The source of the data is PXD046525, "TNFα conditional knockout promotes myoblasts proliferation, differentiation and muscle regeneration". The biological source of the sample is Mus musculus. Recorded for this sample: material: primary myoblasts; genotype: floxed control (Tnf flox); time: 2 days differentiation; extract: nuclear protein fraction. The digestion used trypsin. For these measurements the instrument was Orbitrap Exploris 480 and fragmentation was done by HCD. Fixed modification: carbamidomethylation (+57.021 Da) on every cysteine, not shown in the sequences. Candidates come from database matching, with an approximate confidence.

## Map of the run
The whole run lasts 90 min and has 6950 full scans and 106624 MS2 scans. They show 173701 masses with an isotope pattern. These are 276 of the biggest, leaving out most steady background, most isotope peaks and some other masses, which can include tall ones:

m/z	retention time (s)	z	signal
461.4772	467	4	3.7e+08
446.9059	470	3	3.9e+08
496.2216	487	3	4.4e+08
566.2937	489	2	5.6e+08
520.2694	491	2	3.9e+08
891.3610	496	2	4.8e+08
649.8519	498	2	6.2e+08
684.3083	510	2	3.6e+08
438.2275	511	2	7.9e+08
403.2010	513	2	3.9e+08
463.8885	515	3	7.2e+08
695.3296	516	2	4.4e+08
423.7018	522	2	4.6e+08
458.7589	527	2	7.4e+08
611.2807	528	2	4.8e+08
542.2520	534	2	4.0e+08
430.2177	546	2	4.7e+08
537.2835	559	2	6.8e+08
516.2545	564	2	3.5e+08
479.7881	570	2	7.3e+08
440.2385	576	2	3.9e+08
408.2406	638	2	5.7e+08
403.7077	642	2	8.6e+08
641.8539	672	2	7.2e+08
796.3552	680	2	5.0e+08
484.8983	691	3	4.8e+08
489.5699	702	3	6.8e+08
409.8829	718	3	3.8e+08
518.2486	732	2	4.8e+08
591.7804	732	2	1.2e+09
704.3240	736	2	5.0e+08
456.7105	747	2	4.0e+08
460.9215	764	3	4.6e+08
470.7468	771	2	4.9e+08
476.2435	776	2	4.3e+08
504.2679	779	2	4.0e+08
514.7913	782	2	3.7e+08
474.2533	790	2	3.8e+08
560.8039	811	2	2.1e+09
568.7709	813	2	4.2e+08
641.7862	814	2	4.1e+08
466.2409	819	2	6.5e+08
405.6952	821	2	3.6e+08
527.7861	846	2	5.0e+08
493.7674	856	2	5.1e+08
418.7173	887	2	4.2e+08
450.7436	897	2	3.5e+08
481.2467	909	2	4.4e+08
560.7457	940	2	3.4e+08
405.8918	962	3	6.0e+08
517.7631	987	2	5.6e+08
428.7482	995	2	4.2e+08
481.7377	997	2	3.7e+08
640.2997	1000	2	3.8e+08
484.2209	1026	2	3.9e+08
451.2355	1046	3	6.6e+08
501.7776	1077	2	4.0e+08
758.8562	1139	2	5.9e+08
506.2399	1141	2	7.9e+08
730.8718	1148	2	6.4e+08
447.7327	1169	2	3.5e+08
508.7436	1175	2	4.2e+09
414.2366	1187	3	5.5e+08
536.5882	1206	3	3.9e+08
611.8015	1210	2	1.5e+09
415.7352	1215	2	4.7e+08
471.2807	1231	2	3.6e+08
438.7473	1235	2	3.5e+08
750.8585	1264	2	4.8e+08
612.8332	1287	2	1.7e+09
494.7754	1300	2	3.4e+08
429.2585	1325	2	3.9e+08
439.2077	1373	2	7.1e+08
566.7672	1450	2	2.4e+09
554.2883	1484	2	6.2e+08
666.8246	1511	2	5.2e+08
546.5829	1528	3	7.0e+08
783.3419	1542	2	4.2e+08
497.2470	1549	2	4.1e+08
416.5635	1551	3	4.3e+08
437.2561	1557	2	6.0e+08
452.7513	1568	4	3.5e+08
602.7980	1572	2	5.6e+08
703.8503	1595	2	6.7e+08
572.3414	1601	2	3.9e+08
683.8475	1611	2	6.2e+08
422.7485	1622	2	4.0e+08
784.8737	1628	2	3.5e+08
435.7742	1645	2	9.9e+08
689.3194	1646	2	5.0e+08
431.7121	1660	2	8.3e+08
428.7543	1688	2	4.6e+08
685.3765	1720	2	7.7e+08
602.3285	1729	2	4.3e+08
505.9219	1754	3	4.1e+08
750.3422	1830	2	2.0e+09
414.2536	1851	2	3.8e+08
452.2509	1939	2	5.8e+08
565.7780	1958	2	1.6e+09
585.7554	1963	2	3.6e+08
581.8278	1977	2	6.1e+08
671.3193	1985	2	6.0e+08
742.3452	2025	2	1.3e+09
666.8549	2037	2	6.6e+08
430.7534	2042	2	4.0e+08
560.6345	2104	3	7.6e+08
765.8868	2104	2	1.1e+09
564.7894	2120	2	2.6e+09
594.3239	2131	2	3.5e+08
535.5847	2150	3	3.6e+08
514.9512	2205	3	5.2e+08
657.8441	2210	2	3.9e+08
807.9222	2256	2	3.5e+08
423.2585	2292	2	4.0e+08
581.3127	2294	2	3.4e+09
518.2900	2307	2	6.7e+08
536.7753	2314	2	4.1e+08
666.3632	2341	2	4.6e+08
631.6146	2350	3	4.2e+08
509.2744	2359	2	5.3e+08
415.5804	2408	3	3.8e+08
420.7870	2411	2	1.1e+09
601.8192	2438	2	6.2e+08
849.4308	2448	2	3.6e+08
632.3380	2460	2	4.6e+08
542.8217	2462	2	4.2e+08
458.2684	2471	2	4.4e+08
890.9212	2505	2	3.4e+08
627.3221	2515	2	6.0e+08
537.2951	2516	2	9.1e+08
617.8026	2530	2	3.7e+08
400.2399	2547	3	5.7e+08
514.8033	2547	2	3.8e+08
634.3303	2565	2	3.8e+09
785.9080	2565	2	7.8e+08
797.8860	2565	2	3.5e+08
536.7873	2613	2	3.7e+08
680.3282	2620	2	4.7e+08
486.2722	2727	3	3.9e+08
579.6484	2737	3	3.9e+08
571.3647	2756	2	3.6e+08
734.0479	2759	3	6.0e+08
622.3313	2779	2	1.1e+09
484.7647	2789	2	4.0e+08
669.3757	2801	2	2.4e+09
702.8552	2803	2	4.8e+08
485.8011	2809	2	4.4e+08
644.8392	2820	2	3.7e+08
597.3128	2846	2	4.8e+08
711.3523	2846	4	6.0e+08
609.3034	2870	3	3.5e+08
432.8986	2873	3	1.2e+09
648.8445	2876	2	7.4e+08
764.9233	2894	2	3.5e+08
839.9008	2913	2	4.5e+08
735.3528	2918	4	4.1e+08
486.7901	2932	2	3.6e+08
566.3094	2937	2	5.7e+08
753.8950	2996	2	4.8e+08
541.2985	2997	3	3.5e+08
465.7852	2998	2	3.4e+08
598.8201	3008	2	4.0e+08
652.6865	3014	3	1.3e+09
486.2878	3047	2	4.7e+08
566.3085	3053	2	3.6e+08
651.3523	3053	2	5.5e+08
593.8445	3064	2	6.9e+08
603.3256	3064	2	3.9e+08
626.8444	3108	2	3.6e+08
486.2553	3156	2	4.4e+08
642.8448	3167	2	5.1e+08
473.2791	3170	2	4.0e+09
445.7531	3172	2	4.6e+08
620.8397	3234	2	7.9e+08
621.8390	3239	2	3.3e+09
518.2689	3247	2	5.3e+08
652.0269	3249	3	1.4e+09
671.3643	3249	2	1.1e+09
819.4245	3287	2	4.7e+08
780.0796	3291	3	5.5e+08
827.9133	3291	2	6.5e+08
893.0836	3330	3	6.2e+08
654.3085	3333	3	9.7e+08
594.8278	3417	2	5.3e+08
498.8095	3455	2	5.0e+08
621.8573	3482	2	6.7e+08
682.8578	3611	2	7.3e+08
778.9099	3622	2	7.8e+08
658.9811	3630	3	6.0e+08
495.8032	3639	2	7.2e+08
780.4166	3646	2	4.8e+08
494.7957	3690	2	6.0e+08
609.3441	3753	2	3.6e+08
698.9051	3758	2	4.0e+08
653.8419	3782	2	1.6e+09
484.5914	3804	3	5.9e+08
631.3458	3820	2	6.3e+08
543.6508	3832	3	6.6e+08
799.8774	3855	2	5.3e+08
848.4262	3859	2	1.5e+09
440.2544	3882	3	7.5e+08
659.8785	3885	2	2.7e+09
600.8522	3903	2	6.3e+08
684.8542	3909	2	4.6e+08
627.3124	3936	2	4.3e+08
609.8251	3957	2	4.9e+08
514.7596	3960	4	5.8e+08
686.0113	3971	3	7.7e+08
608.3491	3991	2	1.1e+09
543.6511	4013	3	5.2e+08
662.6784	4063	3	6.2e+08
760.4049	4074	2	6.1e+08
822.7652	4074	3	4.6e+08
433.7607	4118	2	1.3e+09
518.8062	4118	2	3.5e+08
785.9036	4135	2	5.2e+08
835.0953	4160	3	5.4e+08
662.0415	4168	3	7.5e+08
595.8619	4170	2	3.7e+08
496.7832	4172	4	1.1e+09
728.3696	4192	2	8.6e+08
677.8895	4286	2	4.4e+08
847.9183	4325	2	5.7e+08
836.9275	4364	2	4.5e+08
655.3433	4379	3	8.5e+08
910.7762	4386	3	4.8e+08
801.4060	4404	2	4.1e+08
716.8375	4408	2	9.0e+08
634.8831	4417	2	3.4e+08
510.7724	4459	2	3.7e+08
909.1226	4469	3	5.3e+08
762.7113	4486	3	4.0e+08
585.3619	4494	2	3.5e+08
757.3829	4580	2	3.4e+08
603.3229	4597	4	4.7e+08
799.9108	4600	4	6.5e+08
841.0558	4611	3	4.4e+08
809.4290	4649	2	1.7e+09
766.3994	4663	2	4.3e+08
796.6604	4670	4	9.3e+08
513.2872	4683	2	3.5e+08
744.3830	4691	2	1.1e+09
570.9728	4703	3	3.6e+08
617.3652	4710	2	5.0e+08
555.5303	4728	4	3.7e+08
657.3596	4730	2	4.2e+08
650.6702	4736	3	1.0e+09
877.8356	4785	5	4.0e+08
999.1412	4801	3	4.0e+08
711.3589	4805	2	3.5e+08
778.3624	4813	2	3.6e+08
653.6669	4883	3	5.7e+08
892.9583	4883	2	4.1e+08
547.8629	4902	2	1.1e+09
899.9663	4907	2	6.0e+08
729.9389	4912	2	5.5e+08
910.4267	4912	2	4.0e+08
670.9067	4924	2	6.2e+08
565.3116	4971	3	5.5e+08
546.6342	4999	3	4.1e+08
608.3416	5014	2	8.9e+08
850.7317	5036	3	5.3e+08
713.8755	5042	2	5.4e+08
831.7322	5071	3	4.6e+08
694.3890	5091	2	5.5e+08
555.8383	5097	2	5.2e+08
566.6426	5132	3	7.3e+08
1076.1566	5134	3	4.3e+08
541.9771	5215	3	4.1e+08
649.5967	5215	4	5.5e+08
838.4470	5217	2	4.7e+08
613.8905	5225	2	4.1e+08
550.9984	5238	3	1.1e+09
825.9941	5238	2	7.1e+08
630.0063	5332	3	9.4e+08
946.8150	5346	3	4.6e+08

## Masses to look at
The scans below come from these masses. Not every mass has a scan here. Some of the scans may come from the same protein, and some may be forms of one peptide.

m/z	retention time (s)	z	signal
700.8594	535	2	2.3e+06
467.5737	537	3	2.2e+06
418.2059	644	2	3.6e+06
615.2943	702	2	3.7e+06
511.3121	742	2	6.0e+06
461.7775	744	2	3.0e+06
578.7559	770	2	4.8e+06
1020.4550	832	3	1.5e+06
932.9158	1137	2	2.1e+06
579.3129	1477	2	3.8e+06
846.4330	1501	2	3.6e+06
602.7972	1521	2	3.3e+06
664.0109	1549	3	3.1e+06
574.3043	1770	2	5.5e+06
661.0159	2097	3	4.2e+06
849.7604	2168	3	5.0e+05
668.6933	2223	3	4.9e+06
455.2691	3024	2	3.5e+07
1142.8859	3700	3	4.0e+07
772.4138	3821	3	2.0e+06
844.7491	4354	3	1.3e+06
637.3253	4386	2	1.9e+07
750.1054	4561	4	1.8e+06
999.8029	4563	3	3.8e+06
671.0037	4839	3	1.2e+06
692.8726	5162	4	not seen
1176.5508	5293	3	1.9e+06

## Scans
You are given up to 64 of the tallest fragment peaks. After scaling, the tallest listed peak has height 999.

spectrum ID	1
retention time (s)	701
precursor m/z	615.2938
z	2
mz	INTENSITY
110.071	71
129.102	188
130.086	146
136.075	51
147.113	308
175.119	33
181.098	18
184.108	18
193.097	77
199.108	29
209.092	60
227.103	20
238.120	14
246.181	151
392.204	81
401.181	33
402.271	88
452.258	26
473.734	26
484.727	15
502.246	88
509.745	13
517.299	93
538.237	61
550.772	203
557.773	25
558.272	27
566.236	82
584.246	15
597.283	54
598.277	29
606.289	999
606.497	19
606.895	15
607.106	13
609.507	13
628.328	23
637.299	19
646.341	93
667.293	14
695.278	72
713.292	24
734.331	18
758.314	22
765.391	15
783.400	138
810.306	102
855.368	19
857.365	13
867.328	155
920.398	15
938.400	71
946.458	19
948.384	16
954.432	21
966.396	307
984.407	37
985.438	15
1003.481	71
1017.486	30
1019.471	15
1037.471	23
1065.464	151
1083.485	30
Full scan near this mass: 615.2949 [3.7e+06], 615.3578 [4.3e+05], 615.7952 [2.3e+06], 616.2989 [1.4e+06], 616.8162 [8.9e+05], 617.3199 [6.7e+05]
Assignments: y1 +K at 147.113, y2 +V at 246.181, y4 +GV at 402.271, y5 +N[Deamidated] at 517.299, y6 +E at 646.341, y7 +H at 783.400, y7²⁺ at 392.204, y8 +Y at 946.458, y8²⁺ at 473.734, y9 +G at 1003.481, y9²⁺ at 502.246, y10²⁺ +P at 550.772, b2 +EP at 227.103, b5 +GYH at 584.246, b6 +E at 713.292, b9 +N[Deamidated]GV at 984.407, y1-H2O at 129.102, y1-NH3 at 130.086, y6-H2O at 628.328, y7-H2O at 765.391, b2-H2O at 209.092, b5-H2O at 566.236, b6-H2O at 695.278, b7-H2O at 810.306, b8-H2O at 867.328, b9-H2O at 966.396, b10-H2O at 1065.464, a2 at 199.108, precursor-H2O²⁺ at 606.289, Imm-H at 110.071, Imm-Y at 136.075
ID: EPGYHEN[Deamidated]GVVK (99%)

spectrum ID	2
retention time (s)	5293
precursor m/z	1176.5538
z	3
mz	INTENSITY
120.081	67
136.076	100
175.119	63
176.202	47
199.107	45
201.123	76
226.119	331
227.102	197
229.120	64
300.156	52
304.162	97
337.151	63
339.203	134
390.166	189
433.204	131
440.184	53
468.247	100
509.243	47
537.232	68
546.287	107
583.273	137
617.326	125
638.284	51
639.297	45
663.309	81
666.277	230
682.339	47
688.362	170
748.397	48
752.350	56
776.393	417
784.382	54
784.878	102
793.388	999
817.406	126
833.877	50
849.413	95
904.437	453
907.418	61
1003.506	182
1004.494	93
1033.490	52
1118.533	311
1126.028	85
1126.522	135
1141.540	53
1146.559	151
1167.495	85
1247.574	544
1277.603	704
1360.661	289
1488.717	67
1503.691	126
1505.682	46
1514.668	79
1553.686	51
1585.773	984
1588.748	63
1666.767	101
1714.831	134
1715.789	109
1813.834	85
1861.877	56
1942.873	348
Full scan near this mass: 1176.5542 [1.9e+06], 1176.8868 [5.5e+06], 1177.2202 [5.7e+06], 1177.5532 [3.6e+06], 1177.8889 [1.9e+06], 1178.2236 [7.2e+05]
Assignments: y1 +R at 175.119, y2 +E at 304.162, y3 +E at 433.204, y4 +L at 546.287, y5 +A at 617.326, y6 +A at 688.362, y7 +E at 817.406, y8 +S at 904.437, y9 +V at 1003.506, y10 +D at 1118.533, y11 +E at 1247.574, y12 +I at 1360.661, y13 +Q at 1488.717, y14 +P at 1585.773, y14²⁺ at 793.388, y16 +FE at 1861.877, y19²⁺ +PEY at 1126.028, b2 +DI at 229.120, b3 +A at 300.156, b6 +EPH at 663.309, b7 +I at 776.393, b10 +PCL at 1146.559, b11 +M at 1277.603, b13 +PE at 1503.691, b13²⁺ at 752.350, b14 +Y at 1666.767, b14²⁺ at 833.877, b15 +F at 1813.834, b15²⁺ at 907.418, b16 +E at 1942.873, y14-H2O²⁺ at 784.382, y14-NH3²⁺ at 784.878, a2 at 201.123, a7 at 748.397, internal EP-CO at 199.107, internal PQ at 226.119, internal EP at 227.102, internal PQI at 339.203, internal PEY at 390.166, internal EYF at 440.184, internal EPQI at 468.247, internal PEYF at 537.232, internal PQIED at 583.273, internal PEYFE at 666.277, internal PQIEDV at 682.339, Imm-F at 120.081, Imm-Y at 136.076, y19²⁺+i at 1126.522
ID: DIAEPHIPCLMPEYFEPQIEDVSEAALEER (99%)

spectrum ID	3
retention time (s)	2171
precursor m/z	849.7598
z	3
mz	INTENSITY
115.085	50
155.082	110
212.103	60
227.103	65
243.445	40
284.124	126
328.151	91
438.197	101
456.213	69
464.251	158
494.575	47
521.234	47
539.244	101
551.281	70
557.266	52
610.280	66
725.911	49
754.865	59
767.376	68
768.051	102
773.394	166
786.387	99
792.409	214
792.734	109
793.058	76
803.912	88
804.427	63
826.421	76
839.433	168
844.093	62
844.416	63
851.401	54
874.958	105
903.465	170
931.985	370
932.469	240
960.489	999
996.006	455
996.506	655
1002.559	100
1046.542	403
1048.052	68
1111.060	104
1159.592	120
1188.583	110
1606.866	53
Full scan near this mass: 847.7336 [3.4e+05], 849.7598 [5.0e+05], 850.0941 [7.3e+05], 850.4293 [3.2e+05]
Assignments: y4 at 464.251, y5 +S at 551.281, y9 at 1002.559, y16 at 1606.866, y16²⁺ at 803.912, y17²⁺ +A at 839.433, y18²⁺ +A at 874.958, y19²⁺ +G at 903.465, y20²⁺ +G at 931.985, y21²⁺ +G at 960.489, y22²⁺ +A at 996.006, y23²⁺ +T at 1046.542, y24²⁺ +E at 1111.060, y25²⁺ +P at 1159.592, y25³⁺ at 773.394, b5 at 456.213, b6 +T at 557.266, b2-H2O at 155.082, b3-H2O at 212.103, b5-H2O at 438.197, b6-H2O at 539.244, b7-H2O at 610.280, precursor-NH3³⁺ at 844.093, internal PE at 227.103, internal GPE at 284.124, internal PET at 328.151, y22²⁺+i at 996.506
ID: ATGPETAGGGAAGGGGGYRPIIQSPGYK (90%)

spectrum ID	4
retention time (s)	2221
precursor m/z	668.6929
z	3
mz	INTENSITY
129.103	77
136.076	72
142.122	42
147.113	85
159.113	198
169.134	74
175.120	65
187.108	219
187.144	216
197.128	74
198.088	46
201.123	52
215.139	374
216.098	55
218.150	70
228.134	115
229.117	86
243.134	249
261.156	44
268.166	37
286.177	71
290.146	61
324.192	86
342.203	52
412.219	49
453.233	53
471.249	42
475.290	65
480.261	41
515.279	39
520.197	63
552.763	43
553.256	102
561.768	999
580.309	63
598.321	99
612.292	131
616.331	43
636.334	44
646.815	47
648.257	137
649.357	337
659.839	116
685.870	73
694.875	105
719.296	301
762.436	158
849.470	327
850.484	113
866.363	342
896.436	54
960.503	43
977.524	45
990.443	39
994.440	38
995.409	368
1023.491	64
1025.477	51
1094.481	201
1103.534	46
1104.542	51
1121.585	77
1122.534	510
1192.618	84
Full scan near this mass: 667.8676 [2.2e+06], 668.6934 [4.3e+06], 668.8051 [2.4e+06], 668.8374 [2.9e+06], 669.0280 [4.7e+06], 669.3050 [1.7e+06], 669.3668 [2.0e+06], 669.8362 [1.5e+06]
Assignments: y1 +K at 147.113, y2 +A at 218.150, y3²⁺ +V at 159.113, y5 +GT at 475.290, y7 +SS at 649.357, y8 +L at 762.436, y9 +S at 849.470, y10 +Q at 977.524, y12 +GS at 1121.585, y13 +A at 1192.618, y15²⁺ +PV at 694.875, b2 +SV at 187.108, b3 +V at 286.177, b5 +QT at 515.279, b6 +T at 616.331, y1-H2O at 129.103, y2-NH3 at 201.123, y10-NH3 at 960.503, y10-H2O²⁺ at 480.261, y15-H2O²⁺ at 685.870, b3-H2O at 268.166, b6-H2O at 598.321, internal AGS-H2O at 198.088, internal AGS at 216.098, internal VAG at 228.134, internal PVAGS at 412.219
ID: SVVQTTPVAGSQSLSSGTVAK (99%)
Likely co-fragmented peptide: ELVEFAQDDDR (2+, m/z 668.81): y1 at 175.120, b2 at 243.134, y2 at 290.146, b3 at 342.203, b4 at 471.249, y4 at 520.197, y5 at 648.257, y6 at 719.296, y7 at 866.363, y8 at 995.409, y9 at 1094.481

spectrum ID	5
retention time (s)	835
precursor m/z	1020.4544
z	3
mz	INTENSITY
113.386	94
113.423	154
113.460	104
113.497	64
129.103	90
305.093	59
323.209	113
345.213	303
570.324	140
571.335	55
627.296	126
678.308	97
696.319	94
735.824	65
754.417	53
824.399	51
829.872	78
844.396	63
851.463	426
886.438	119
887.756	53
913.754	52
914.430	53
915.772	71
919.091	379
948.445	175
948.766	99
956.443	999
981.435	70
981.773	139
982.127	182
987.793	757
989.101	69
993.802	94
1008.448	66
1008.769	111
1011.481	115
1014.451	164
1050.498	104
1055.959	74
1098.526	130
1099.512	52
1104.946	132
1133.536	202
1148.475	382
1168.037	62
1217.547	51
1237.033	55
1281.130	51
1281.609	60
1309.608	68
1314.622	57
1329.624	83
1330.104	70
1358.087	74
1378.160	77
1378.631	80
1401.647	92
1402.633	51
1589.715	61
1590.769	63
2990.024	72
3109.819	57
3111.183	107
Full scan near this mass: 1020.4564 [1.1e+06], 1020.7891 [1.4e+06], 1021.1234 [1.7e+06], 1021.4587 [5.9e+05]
Assignments: y3 +PTK at 345.213, y5 +PQ at 570.324, y7 +PS at 754.417, y8 +P at 851.463, y9 +C at 1011.481, y10 +S at 1098.526, y12 +SE at 1314.622, y13 +S at 1401.647, y15 +ST at 1589.715, y18²⁺ +PPQ at 956.443, y21²⁺ +PEK at 1133.536, y24²⁺ +PKS[Phospho] at 1329.624, y25²⁺ +P at 1378.160, y25³⁺ at 919.091, b3 +GCS at 305.093, b6 +PPK at 627.296, b10 at 1148.475, b13²⁺ +PPQ at 735.824, b15²⁺ +ST at 829.872, b18²⁺ +SSE at 981.435, b20²⁺ +SC at 1104.946, b25²⁺ at 1358.087, y1-H2O at 129.103, y22-H3PO4²⁺ at 1168.037, b7-H3PO4 at 696.319, b10-H3PO4 at 1050.498, b16-H3PO4²⁺ at 824.399, b20-H3PO4²⁺ at 1055.959, precursor-H3PO4³⁺ at 987.793, precursor-H2O³⁺ at 1014.451, internal PPK at 323.209
ID: GCSPPKS[Phospho]PEKPPQSTSSESCPPSPQPTK (99%)

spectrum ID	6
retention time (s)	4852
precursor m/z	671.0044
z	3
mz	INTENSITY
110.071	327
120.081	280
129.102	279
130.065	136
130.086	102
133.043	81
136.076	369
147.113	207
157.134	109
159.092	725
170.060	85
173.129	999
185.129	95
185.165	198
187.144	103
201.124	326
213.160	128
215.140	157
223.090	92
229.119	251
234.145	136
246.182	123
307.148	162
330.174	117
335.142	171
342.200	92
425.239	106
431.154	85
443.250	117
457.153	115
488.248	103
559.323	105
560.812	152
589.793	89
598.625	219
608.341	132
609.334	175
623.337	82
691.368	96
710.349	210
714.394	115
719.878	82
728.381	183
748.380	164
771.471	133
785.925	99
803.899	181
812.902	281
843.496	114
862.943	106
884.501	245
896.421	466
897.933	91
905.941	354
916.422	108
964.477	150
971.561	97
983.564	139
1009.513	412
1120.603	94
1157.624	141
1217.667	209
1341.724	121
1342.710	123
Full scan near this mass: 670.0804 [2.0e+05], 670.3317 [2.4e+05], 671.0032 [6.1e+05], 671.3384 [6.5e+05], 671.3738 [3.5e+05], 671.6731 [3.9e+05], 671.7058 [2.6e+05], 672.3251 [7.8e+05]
Assignments: y1 +K at 147.113, y2 +V at 246.182, y5 +SFQ at 608.341, y7 +YL at 884.501, y8 +V at 983.564, y9 +H at 1120.603, y9²⁺ at 560.812, y10 +P at 1217.667, y10²⁺ at 609.334, y12²⁺ +DY at 748.380, y13²⁺ +E at 812.902, y14²⁺ +W at 905.941, b2 +SL at 201.124, y1-H2O at 129.102, y1-NH3 at 130.086, y13-H2O²⁺ at 803.899, a2 at 173.129, internal WED at 431.154, Imm-H at 110.071, Imm-F at 120.081, Imm-Y at 136.076, Imm-W at 159.092
ID: SLWEDYPHVYLSFQVK (99%)

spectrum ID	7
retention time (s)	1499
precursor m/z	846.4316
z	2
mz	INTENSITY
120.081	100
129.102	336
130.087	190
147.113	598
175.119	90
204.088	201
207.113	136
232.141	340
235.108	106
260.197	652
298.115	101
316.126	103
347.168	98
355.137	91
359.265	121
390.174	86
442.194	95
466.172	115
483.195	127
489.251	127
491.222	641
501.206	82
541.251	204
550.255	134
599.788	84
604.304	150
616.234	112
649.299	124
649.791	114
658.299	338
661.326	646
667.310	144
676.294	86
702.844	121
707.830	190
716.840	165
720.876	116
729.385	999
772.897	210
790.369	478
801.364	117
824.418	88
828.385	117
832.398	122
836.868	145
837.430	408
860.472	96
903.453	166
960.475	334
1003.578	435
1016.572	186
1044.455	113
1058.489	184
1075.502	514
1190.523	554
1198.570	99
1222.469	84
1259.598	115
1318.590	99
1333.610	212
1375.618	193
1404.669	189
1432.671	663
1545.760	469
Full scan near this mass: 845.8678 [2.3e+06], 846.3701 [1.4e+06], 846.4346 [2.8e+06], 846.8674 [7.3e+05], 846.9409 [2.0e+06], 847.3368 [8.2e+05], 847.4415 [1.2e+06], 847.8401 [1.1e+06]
Assignments: y1 +K at 147.113, y2 +L at 260.197, y3 +V at 359.265, y8 at 860.472, y9 +R at 1016.572, y13²⁺ at 729.385, y14²⁺ +S at 772.897, b2 +FS at 235.108, b6 at 676.294, b7 +R at 832.398, b9 +PE at 1058.489, b12 +SST at 1333.610, b12²⁺ at 667.310, b13 +V at 1432.671, b13²⁺ at 716.840, b14 +L at 1545.760, y1-H2O at 129.102, y1-NH3 at 130.087, y13-NH3²⁺ at 720.876, b12-H2O²⁺ at 658.299, b13-H2O²⁺ at 707.830, a2 at 207.113, a13 at 1404.669, precursor-H2O²⁺ at 837.430, internal PTQD at 442.194, Imm-F at 120.081
ID: FSPTQDRPESSTVLK (99%)

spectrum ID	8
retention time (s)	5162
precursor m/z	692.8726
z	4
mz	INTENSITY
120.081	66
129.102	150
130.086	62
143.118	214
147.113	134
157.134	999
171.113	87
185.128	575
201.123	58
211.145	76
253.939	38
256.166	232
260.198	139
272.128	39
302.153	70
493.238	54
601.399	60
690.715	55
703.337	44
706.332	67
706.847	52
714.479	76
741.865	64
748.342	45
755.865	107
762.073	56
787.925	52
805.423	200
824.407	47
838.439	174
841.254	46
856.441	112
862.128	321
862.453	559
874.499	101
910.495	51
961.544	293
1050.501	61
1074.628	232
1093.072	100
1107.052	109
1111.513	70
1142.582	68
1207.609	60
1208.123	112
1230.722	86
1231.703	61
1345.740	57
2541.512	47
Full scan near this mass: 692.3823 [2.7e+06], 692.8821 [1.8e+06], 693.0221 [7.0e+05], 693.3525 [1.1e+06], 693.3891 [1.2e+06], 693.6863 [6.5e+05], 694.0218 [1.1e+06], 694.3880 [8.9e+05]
Assignments: y1 +K at 147.113, y2 +L at 260.198, y5 +DLI at 601.399, y6 +L at 714.479, y7 +C at 874.499, y8 +S at 961.544, y9 +I at 1074.628, y11 +GV at 1230.722, y12 +D at 1345.740, y21²⁺ at 1207.609, y21³⁺ at 805.423, y22³⁺ +V at 838.439, y23³⁺ +A at 862.128, b2 +AL at 185.128, b3 +A at 256.166, y1-H2O at 129.102, y1-NH3 at 130.086, a2 at 157.134, internal AV-CO at 143.118, internal AV at 171.113, internal IS at 201.123, internal AVM at 302.153
ID: ALAVMVDHLESEKDGVISCLDLILK (99%)

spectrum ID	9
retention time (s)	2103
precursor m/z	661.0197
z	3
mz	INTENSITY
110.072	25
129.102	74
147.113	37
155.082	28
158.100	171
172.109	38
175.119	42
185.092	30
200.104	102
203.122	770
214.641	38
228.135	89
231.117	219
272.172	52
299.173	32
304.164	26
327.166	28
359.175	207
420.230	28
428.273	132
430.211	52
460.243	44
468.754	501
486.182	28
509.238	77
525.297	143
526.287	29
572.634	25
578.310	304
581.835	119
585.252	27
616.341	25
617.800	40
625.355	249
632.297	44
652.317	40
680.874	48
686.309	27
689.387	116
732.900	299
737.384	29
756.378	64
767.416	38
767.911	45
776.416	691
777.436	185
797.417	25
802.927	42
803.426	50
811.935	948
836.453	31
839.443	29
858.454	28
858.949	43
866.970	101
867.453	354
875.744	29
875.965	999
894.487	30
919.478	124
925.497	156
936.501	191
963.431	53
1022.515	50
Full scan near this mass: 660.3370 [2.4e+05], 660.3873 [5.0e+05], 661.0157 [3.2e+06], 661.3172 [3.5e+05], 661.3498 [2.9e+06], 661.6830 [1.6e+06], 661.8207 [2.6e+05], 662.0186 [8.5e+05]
Assignments: y1 +R at 175.119, y2 +P at 272.172, y3 +R at 428.273, y3²⁺ at 214.641, y7 at 839.443, y7²⁺ at 420.230, y8 +P at 936.501, y8²⁺ at 468.754, y9²⁺ +L at 525.297, y10²⁺ +L at 581.835, y11²⁺ +S at 625.355, y12²⁺ +Q at 689.387, y13²⁺ +S at 732.900, y14²⁺ +S at 776.416, y15²⁺ +A at 811.935, y16²⁺ +Q at 875.965, y17²⁺ +V at 925.497, b2 +MV at 231.117, b3 +Q at 359.175, b4 +A at 430.211, y8-NH3 at 919.478, y8-NH3²⁺ at 460.243, y12-NH3²⁺ at 680.874, y14-H2O²⁺ at 767.416, y14-NH3²⁺ at 767.911, y15-H2O²⁺ at 802.927, y15-NH3²⁺ at 803.426, y16-NH3²⁺ at 867.453, a2 at 203.122, internal QA-CO at 172.109, internal QA at 200.104, internal VQ at 228.135, internal VQA at 299.173, internal PPAQD at 509.238
ID: MVQASSQSLLPPAQDRPR (90%)

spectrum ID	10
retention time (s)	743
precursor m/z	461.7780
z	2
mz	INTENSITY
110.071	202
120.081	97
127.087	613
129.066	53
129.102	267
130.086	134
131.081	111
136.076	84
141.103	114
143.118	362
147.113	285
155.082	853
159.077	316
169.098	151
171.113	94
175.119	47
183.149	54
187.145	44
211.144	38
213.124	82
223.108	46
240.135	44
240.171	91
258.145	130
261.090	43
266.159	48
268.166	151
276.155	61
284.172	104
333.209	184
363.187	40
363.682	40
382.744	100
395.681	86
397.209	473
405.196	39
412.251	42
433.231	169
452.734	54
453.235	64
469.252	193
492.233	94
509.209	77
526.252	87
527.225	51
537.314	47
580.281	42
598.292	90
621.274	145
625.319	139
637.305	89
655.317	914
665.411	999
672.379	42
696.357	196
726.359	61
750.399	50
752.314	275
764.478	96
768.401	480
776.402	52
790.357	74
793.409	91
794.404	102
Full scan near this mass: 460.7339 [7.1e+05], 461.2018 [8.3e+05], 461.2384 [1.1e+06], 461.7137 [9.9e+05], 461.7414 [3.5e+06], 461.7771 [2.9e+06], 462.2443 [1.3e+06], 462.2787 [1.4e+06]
Assignments: y1 +K at 147.113, y6 at 665.411, y6²⁺ at 333.209, y7 +V at 764.478, y7²⁺ at 382.744, b2 +SA at 159.077, b3 +V at 258.145, y1-H2O at 129.102, y1-NH3 at 130.086, b3-H2O at 240.135, a2 at 131.081, internal AVP at 268.166
ID: SAVPRPPAK (95%)

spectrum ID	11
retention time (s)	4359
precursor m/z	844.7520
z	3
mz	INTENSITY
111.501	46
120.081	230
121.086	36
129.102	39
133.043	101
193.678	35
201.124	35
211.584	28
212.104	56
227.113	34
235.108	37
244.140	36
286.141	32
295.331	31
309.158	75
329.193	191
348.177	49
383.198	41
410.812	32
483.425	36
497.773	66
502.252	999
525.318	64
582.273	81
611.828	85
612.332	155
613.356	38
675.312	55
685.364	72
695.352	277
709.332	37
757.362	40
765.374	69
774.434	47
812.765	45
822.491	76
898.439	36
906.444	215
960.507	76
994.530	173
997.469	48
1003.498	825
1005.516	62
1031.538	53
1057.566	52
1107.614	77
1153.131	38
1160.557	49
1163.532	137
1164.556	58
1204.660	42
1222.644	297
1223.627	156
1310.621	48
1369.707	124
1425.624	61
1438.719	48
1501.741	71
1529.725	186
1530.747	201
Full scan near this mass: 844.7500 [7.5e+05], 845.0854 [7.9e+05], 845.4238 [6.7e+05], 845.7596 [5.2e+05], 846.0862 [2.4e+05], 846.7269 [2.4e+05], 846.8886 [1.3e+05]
Assignments: y3 +GPR at 329.193, y7 at 695.352, y7²⁺ at 348.177, y9 +PN at 906.444, y10 +P at 1003.498, y10²⁺ at 502.252, y11 +C at 1163.532, y11²⁺ at 582.273, y13 +DF at 1425.624, b2 +SR at 244.140, b5 +PAL at 525.318, b8 +SPL at 822.491, b10 +GD at 994.530, b10²⁺ at 497.773, b11 +I at 1107.614, b12 +D at 1222.644, b12²⁺ at 611.828, b13 +F at 1369.707, b13²⁺ at 685.364, b14 +C at 1529.725, b14²⁺ at 765.374, b2-NH3 at 227.113, a14 at 1501.741, internal LS at 201.124, internal PN at 212.104, internal LGD at 286.141, internal PPN at 309.158, Imm-F at 120.081, Imm-C(cam) at 133.043, Imm-F+i at 121.086
ID: SRPALSPLGDIDFCPPNPGPDGPR (90%)

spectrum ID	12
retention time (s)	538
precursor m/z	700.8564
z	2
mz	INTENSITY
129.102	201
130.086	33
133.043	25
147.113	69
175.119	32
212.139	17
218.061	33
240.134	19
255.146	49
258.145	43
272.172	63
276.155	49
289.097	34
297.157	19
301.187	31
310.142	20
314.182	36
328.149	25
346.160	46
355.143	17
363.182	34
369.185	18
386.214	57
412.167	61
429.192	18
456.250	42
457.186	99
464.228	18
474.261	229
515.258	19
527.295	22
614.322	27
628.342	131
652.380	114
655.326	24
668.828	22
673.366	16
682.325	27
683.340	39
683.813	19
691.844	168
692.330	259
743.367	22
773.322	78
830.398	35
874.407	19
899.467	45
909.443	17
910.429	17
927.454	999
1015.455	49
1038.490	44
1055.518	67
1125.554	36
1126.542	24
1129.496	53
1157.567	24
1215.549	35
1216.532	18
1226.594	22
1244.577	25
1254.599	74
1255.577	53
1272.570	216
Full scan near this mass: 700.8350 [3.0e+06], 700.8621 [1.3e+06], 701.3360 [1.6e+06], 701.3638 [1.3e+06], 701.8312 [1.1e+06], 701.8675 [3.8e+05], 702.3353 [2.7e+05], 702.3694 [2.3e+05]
Assignments: y1 +K at 147.113, y2 +E at 276.155, y4 +PT at 474.261, y8 at 874.407, y11 +PSV at 1157.567, y12 +S at 1244.577, b5 at 527.295, b6 +S at 614.322, b9 +SPE at 927.454, b9²⁺ at 464.228, b11 +PT at 1125.554, b12 +E at 1254.599, y1-H2O at 129.102, y1-NH3 at 130.086, y2-H2O at 258.145, y4-H2O at 456.250, y8-NH3²⁺ at 429.192, y12-H2O at 1226.594, b7-H2O at 683.340, b9-H2O at 909.443, b9-NH3 at 910.429, precursor-H2O²⁺ at 691.844, precursor-NH3²⁺ at 692.330, internal EPT-H2O at 310.142, internal EPT at 328.149
ID: RSPSVSSPEPTEK (99%)
Likely co-fragmented peptide: KGCQPSDIENPR (2+, m/z 700.84): y1 at 175.119, y2 at 272.172, y3 at 386.214, y4 at 515.258, y5 at 628.342, y6 at 743.367, b7 at 773.322, y7 at 830.398, b9 at 1015.455, y9 at 1055.518, b10 at 1129.496, y10 at 1215.549, y11 at 1272.570

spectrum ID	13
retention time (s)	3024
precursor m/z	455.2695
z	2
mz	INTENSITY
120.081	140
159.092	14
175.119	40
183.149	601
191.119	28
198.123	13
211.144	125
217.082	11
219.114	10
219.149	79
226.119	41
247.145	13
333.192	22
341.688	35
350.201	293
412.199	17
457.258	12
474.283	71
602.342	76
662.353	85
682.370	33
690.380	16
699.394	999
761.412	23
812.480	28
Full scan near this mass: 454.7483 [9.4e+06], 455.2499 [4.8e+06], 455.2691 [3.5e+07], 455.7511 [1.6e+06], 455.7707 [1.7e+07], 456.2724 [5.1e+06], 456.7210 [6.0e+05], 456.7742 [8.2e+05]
Assignments: no assignments
ID: no peptide assigned

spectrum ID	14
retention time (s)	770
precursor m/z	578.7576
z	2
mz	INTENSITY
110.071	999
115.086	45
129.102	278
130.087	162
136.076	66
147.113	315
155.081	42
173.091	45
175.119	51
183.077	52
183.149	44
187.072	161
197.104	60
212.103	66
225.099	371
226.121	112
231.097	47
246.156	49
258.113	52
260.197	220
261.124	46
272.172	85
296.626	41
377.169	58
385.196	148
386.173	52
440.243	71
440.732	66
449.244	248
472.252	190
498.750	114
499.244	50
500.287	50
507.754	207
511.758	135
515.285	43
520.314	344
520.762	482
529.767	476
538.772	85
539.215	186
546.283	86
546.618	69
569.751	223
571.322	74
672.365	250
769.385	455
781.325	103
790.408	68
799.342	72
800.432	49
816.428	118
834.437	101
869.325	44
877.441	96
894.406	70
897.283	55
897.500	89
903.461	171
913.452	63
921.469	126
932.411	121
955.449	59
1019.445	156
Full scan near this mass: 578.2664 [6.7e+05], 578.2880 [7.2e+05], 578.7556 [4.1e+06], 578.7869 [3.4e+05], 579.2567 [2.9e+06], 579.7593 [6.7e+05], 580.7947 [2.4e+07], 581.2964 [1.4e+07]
Assignments: y1 +K at 147.113, y2 +L at 260.197, y4 +PY at 520.314, y8 at 932.411, y9 +S at 1019.445, b2 +HS at 225.099, y1-H2O at 129.102, y1-NH3 at 130.087, y6-NH3²⁺ at 386.173, y8-H3PO4 at 834.437, y9-H3PO4 at 921.469, b8-H3PO4 at 799.342, a2 at 197.104, precursor-H3PO4²⁺ at 529.767, precursor-H2O²⁺ at 569.751, internal PY at 261.124, Imm-H at 110.071, Imm-Y at 136.076
ID: HSGSTS[Phospho]PYLK (80%); HSGS[Phospho]TSPYLK (15%)

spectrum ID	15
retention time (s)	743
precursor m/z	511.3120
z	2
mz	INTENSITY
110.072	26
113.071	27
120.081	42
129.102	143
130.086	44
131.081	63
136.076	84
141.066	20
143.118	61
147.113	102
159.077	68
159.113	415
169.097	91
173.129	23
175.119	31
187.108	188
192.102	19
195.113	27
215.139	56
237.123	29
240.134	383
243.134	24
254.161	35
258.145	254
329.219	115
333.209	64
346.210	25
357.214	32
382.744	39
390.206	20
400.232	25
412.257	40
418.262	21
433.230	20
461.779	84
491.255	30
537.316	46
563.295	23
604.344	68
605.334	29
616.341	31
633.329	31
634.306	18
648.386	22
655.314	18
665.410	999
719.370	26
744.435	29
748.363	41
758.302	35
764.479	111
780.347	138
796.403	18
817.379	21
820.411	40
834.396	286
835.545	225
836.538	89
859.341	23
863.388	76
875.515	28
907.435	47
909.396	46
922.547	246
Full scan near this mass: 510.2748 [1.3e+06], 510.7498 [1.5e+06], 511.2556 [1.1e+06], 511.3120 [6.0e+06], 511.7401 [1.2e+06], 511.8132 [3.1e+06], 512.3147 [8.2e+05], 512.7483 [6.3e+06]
Against scan 10, the neutral mass is about 99.07 Da heavier. Recurring here: scan 10's y1, y6, y6²⁺, y7 and y7²⁺. Moved by the same mass: scan 10's b2 to 258.145 (b3 here), b3 to 357.214 (b4 here).
Assignments: y1 +K at 147.113, y4 +PPA at 412.257, y6 +PR at 665.410, y6²⁺ at 333.209, y7 +V at 764.479, y7²⁺ at 382.744, y8²⁺ +A at 418.262, y9 +S at 922.547, y9²⁺ at 461.779, b2 +VS at 187.108, b3 +A at 258.145, b4 +V at 357.214, b9 at 875.515, y1-H2O at 129.102, y1-NH3 at 130.086, y6-NH3 at 648.386, b2-H2O at 169.097, b3-H2O at 240.134, a2 at 159.113, a4 at 329.219, internal SA-CO at 131.081, internal SA-H2O at 141.066, internal SA at 159.077, internal PP at 195.113, internal PR at 254.161
ID: VSAVPRPPAK (99%)

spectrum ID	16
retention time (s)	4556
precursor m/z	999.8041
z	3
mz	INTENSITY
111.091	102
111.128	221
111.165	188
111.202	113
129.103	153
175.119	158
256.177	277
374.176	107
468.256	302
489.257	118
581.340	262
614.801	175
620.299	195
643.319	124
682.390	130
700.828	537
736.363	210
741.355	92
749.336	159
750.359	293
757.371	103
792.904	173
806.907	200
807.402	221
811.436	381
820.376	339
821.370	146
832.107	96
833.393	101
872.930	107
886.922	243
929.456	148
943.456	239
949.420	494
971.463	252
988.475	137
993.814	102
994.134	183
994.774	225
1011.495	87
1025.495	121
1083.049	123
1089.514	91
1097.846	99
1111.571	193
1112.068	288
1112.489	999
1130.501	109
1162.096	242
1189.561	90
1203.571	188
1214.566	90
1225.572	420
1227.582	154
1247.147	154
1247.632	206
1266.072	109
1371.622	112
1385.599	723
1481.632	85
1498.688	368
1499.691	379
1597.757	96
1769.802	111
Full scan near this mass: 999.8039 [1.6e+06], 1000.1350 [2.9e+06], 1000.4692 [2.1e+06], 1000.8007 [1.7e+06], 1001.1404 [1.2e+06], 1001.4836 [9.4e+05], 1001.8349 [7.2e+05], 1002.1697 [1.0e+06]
Assignments: y1 +R at 175.119, y3 +QW at 489.257, y4 +M at 620.299, y5 +E at 749.336, y6 +A at 820.376, y7 +E at 949.420, y8 +Y at 1112.489, y9 +I at 1225.572, y10 +C at 1385.599, y11 +L at 1498.688, y12 +V at 1597.757, y14 +GD at 1769.802, y22²⁺ at 1371.622, b2 +RV at 256.177, b4 +PD at 468.256, b5 +I at 581.340, b6 +T at 682.390, b7 +E at 811.436, b8 +C at 971.463, b10²⁺ +KE at 614.801, b11²⁺ +G at 643.319, b12²⁺ +D at 700.828, b13²⁺ +V at 750.359, b14²⁺ +L at 806.907, b15²⁺ +C at 886.922, b16²⁺ +I at 943.456, b18²⁺ +YE at 1089.514, b20²⁺ +AE at 1189.561, b13-H2O²⁺ at 741.355, precursor-H2O³⁺ at 993.814, precursor-NH3³⁺ at 994.134, b14²⁺+i at 807.402, y11+i at 1499.691
ID: RVPDITECKEGDVLCIYEAEMQWR (99%)

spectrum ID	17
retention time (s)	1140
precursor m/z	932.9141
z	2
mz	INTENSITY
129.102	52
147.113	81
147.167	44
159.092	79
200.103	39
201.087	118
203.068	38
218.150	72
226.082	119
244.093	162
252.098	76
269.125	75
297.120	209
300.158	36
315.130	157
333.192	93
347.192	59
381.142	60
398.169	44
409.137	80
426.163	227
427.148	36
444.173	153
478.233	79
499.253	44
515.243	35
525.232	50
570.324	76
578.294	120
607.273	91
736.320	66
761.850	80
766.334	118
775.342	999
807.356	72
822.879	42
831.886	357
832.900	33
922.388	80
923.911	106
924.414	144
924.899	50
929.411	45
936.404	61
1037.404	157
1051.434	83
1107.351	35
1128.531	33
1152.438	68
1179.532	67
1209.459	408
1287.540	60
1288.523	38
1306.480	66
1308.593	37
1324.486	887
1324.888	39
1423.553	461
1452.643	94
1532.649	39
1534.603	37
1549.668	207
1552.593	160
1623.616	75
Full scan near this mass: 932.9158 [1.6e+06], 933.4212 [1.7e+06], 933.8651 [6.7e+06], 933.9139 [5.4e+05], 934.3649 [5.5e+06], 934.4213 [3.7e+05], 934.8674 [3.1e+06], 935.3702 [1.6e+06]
Assignments: y1 +K at 147.113, y2 +W at 333.192, y5 +GST at 578.294, y8 +NED at 936.404, y9 +D at 1051.434, y10 +K at 1179.532, y11 +E at 1308.593, y13 +GS at 1452.643, y14 +P at 1549.668, y14²⁺ at 775.342, y15²⁺ +L at 831.886, b2 +SD at 203.068, b9 at 929.411, b12 +NED at 1287.540, b15 +GST at 1532.649, y1-H2O at 129.102, y14-H2O²⁺ at 766.334, y15-H2O²⁺ at 822.879, precursor-H2O²⁺ at 923.911, precursor-NH3²⁺ at 924.414, internal PGSEK at 499.253, Imm-W at 159.092
ID: SDLPGSEKDNEDGSTWK (99%)

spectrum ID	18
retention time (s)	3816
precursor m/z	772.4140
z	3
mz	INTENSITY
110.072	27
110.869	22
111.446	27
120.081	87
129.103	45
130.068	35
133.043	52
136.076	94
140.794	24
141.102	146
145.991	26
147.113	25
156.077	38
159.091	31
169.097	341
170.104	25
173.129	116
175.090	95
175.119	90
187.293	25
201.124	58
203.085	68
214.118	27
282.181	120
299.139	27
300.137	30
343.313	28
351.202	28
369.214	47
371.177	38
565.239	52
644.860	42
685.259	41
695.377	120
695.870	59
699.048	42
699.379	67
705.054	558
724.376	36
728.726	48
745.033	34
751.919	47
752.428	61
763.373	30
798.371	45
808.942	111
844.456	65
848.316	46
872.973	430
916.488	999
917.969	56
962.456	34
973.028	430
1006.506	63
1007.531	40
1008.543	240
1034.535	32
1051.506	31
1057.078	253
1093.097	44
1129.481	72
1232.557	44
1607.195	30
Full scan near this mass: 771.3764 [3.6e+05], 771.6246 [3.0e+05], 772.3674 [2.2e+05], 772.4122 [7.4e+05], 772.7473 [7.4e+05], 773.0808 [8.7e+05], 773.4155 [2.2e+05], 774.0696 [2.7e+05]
Assignments: y1 +R at 175.119, y11²⁺ at 644.860, y12²⁺ +T at 695.377, y13²⁺ +L at 751.919, y14²⁺ +N at 808.942, y15²⁺ +A at 844.456, y16²⁺ +G at 872.973, y17²⁺ +S at 916.488, y18²⁺ +L at 973.028, y19²⁺ +A at 1008.543, y20²⁺ +P at 1057.078, y20³⁺ at 705.054, b2 +MA at 203.085, b3 +P at 300.137, b4 +A at 371.177, a2 at 175.090, internal AP-CO at 141.102, internal AP at 169.097, internal LS-CO at 173.129, internal LS at 201.124, internal PAL at 282.181, internal PALS at 369.214, Imm-Y at 136.076, y13²⁺+i at 752.428
ID: MAPALSGANLTSPR[Dimethyl]VPLSAYDR (80%); something else (20%)

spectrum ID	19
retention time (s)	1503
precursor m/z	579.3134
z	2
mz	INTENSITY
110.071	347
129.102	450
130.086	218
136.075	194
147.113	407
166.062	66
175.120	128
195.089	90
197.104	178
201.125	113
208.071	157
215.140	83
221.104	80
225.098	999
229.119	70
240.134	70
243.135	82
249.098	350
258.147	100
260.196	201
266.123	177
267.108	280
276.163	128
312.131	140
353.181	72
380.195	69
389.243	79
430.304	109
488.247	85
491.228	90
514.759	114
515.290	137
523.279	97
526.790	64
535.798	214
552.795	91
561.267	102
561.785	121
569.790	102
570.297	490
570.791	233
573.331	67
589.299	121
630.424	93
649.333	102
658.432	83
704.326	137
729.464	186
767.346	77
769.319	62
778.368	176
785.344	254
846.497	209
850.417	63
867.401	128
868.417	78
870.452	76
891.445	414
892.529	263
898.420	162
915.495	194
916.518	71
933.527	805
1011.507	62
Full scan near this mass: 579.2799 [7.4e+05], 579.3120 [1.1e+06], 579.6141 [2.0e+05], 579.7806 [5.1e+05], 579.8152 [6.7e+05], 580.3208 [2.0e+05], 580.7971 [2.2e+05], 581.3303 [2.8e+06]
Assignments: y1 +K at 147.113, y2 +L at 260.196, y4 +GI at 430.304, y6 +SL at 630.424, y8 +SE at 846.497, y9 +S at 933.527, y10²⁺ +H at 535.798, b2 +SH at 225.098, b3 +S at 312.131, b8 at 785.344, b9 +I at 898.420, b10 +L at 1011.507, y1-H2O at 129.102, y1-NH3 at 130.086, y10-H2O²⁺ at 526.790, a2 at 197.104, precursor-NH3²⁺ at 570.791, internal SL at 201.125, internal SLG-H2O at 240.134, internal SLG at 258.147, Imm-H at 110.071
ID: SHSSESLGILK (99%)

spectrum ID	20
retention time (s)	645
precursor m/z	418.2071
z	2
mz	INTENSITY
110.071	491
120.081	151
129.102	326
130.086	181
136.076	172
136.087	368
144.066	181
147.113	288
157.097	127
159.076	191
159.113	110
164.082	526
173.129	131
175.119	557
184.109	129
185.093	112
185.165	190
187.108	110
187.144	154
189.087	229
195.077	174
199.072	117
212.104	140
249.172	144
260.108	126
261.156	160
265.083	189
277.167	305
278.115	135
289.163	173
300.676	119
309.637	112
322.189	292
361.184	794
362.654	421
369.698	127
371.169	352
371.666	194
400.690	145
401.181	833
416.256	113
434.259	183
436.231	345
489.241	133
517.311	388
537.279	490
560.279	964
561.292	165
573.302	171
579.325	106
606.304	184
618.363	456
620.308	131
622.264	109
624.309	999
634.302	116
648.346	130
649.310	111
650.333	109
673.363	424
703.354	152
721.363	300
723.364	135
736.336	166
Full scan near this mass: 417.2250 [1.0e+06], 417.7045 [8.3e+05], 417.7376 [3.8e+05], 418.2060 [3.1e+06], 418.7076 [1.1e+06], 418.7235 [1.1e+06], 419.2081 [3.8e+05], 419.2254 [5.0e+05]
Assignments: y1 +R at 175.119, y2 +F at 322.189, y3 +N at 436.231, y4 +T at 537.279, y5 +S at 624.309, y6 +P at 721.363, y6²⁺ at 361.184, b2 +NP at 212.104, y5-H2O at 606.304, y6-H2O at 703.354, b2-NH3 at 195.077, a2 at 184.109, Imm-F at 120.081
ID: NPSTNFR (99%)

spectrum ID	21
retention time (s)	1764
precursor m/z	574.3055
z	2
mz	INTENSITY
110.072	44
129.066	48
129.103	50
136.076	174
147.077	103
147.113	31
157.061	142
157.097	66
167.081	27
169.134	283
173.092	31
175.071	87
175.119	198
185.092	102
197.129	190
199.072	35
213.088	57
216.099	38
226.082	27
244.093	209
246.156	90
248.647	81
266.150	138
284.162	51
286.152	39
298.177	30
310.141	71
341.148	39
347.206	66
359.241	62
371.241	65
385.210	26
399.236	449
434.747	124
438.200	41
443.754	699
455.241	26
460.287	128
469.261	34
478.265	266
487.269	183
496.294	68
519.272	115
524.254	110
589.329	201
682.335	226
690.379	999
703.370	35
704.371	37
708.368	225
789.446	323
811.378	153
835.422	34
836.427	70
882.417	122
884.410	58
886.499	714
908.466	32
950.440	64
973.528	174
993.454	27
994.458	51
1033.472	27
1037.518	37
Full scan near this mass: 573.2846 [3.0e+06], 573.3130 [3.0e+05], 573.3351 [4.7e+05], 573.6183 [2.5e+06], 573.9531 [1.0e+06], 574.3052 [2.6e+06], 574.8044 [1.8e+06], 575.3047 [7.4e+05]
Assignments: y1 +R at 175.119, y2 +A at 246.156, y3 +T at 347.206, y4 +L at 460.287, y5 +E at 589.329, y6 +T at 690.379, y7 +V at 789.446, y8 +P at 886.499, y8²⁺ at 443.754, y9 +S at 973.528, y9²⁺ at 487.269, b2 +SS at 175.071, y8-H2O²⁺ at 434.747, y9-H2O²⁺ at 478.265, b2-H2O at 157.061, b3-H2O at 244.093, b4-H2O at 341.148, a2 at 147.077, internal SP-CO at 157.097, internal SP-H2O at 167.081, internal PV-CO at 169.134, internal TA at 173.092, internal SP at 185.092, internal PV at 197.129, internal SPV-H2O at 266.150, internal SPV at 284.162, internal PVT at 298.177, internal SPVT at 385.210
ID: SSSPVTELTAR (90%)
Likely co-fragmented peptide: RELPPDQAEYCIAR (3+, m/z 573.28): b2 at 286.152, y3 at 359.241, b3 at 399.236, y4 at 519.272, y5 at 682.335, b6 at 708.368, y6 at 811.378, b7 at 836.427, y7 at 882.417

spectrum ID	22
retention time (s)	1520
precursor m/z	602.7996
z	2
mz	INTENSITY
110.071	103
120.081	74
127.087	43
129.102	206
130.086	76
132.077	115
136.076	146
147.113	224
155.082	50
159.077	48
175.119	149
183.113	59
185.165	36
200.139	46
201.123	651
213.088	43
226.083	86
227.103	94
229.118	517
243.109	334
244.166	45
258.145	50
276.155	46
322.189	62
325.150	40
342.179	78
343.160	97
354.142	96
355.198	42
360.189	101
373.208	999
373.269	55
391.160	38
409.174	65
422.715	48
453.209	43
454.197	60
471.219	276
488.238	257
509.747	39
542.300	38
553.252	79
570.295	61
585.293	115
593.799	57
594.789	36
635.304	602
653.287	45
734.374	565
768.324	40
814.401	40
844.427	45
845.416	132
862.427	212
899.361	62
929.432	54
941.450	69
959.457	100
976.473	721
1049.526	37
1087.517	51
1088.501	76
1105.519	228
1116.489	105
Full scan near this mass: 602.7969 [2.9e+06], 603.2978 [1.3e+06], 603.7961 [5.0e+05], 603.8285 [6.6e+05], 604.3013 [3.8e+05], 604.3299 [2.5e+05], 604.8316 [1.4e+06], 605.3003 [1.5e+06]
Assignments: y1 +K at 147.113, y2 +E at 276.155, y3 +P at 373.208, y4 +D at 488.238, y5 +F at 635.304, y6 +V at 734.374, y7 +Q at 862.427, y8 +N at 976.473, y9 +E at 1105.519, b2 +VE at 229.118, b3 +N at 343.160, b4 +Q at 471.219, b5 +V at 570.295, b8 +FDP at 929.432, y1-H2O at 129.102, y1-NH3 at 130.086, y2-H2O at 258.145, y3-H2O at 355.198, y7-H2O at 844.427, y7-NH3 at 845.416, y7-H2O²⁺ at 422.715, y8-NH3 at 959.457, y9-H2O at 1087.517, y9-NH3 at 1088.501, b3-H2O at 325.150, b4-H2O at 453.209, b4-NH3 at 454.197, a2 at 201.123, precursor-H2O²⁺ at 593.799, internal DP at 213.088, internal PE at 227.103, internal NQ at 243.109, internal NQV at 342.179, Imm-F at 120.081
ID: VENQVFDPEK (99%)

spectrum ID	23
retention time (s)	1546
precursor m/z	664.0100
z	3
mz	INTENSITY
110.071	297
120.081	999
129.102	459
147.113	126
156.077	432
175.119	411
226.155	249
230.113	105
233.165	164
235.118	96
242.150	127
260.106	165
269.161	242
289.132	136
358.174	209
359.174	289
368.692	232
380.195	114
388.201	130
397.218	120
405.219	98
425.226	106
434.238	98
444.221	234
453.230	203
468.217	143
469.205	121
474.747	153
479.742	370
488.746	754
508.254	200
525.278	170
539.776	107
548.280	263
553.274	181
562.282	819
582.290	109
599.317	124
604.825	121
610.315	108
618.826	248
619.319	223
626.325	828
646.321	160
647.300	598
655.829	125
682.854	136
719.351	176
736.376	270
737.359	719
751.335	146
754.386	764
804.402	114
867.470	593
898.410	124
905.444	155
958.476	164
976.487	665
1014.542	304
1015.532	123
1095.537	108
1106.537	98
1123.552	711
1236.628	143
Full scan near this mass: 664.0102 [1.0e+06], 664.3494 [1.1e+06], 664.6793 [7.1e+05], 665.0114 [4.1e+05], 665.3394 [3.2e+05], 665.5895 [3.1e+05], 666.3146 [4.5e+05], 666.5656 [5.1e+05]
Assignments: y1 +H at 156.077, y2 +L at 269.161, y3 +Q at 397.218, y4 +Q at 525.278, y5 +T at 626.325, y6 +Q at 754.386, y7 +I at 867.470, y7²⁺ at 434.238, y8 +F at 1014.542, b2 +PK at 226.155, b8 at 804.402, b9 +T at 905.444, b9²⁺ at 453.230, b10 +A at 976.487, b10²⁺ at 488.746, b11 +F at 1123.552, b11²⁺ at 562.282, b12 +I at 1236.628, b12²⁺ at 618.826, b13²⁺ +Q at 682.854, y3-NH3 at 380.195, y4-NH3 at 508.254, y6-H2O at 736.376, y6-NH3 at 737.359, y6-H2O²⁺ at 368.692, b9-H2O²⁺ at 444.221, b10-H2O at 958.476, b10-H2O²⁺ at 479.742, b11-NH3 at 1106.537, b11-H2O²⁺ at 553.274, b12-NH3²⁺ at 610.315, internal QT at 230.113, internal PH at 235.118, internal IQ at 242.150, internal QTQ at 358.174, Imm-H at 110.071, Imm-F at 120.081
ID: PKPHSEAGTAFIQTQQLH (90%); KPPHSEAGTAFIQTQQLH (5%)

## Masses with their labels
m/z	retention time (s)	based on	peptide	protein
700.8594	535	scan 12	RSPSVSSPEPTEK	Srrm2
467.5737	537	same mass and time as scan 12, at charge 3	RSPSVSSPEPTEK	Srrm2
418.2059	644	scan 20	NPSTNFR	Srm
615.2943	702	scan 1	EPGYHEN[Deamidated]GVVK	Tram2
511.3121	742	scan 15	VSAVPRPPAK	Tram2
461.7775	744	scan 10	SAVPRPPAK	Tram2
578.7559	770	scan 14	HSGSTS[Phospho]PYLK (site uncertain)	Srrm2
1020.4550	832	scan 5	GCSPPKS[Phospho]PEKPPQSTSSESCPPSPQPTK	Srrm2
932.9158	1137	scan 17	SDLPGSEKDNEDGSTWK	Nherf2
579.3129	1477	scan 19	SHSSESLGILK	Nab1
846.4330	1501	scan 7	FSPTQDRPESSTVLK	Srrm2
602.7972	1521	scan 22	VENQVFDPEK	Tram2
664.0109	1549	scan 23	PKPHSEAGTAFIQTQQLH	Pkm
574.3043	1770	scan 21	SSSPVTELTAR	Srrm2
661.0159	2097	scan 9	MVQASSQSLLPPAQDRPR	Srrm2
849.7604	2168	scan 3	ATGPETAGGGAAGGGGGYRPIIQSPGYK	Prr12
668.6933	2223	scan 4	SVVQTTPVAGSQSLSSGTVAK	Srrm2
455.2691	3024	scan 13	unknown	-
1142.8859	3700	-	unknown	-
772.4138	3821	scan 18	MAPALSGANLTSPR[Dimethyl]VPLSAYDR (uncertain)	Srrm2, if the peptide is right
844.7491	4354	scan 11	SRPALSPLGDIDFCPPNPGPDGPR	Prr12
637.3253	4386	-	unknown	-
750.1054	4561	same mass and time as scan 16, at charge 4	RVPDITECKEGDVLCIYEAEMQWR	Ndufb10
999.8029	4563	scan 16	RVPDITECKEGDVLCIYEAEMQWR	Ndufb10
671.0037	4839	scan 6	SLWEDYPHVYLSFQVK	Tram2
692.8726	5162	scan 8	ALAVMVDHLESEKDGVISCLDLILK	Ckap5
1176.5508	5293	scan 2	DIAEPHIPCLMPEYFEPQIEDVSEAALEER	Ptcd3

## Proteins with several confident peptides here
- Scans 1, 6, 10, 15 and 22: 5 peptides of Translocating chain-associated membrane protein 2 (Tram2, Q924Z5). These scans cover residues 146-161, 274-283, 331-340 and 345-355 of its 370 residues.
- Scans 3 and 11: 2 peptides of Proline-rich protein 12 (Prr12, E9PYL2). These scans cover residues 360-387 and 1123-1146 of its 2035 residues.
- Scans 4, 5, 7, 9, 12, 14 and 21: 7 peptides of Serine/arginine repetitive matrix protein 2 (Srrm2, Q8BTI8). These scans cover residues 400-427, 959-968, 1066-1076, 1150-1164, 1682-1694, 2386-2403 and 2416-2436 of its 2703 residues. Scan 18 may belong here too.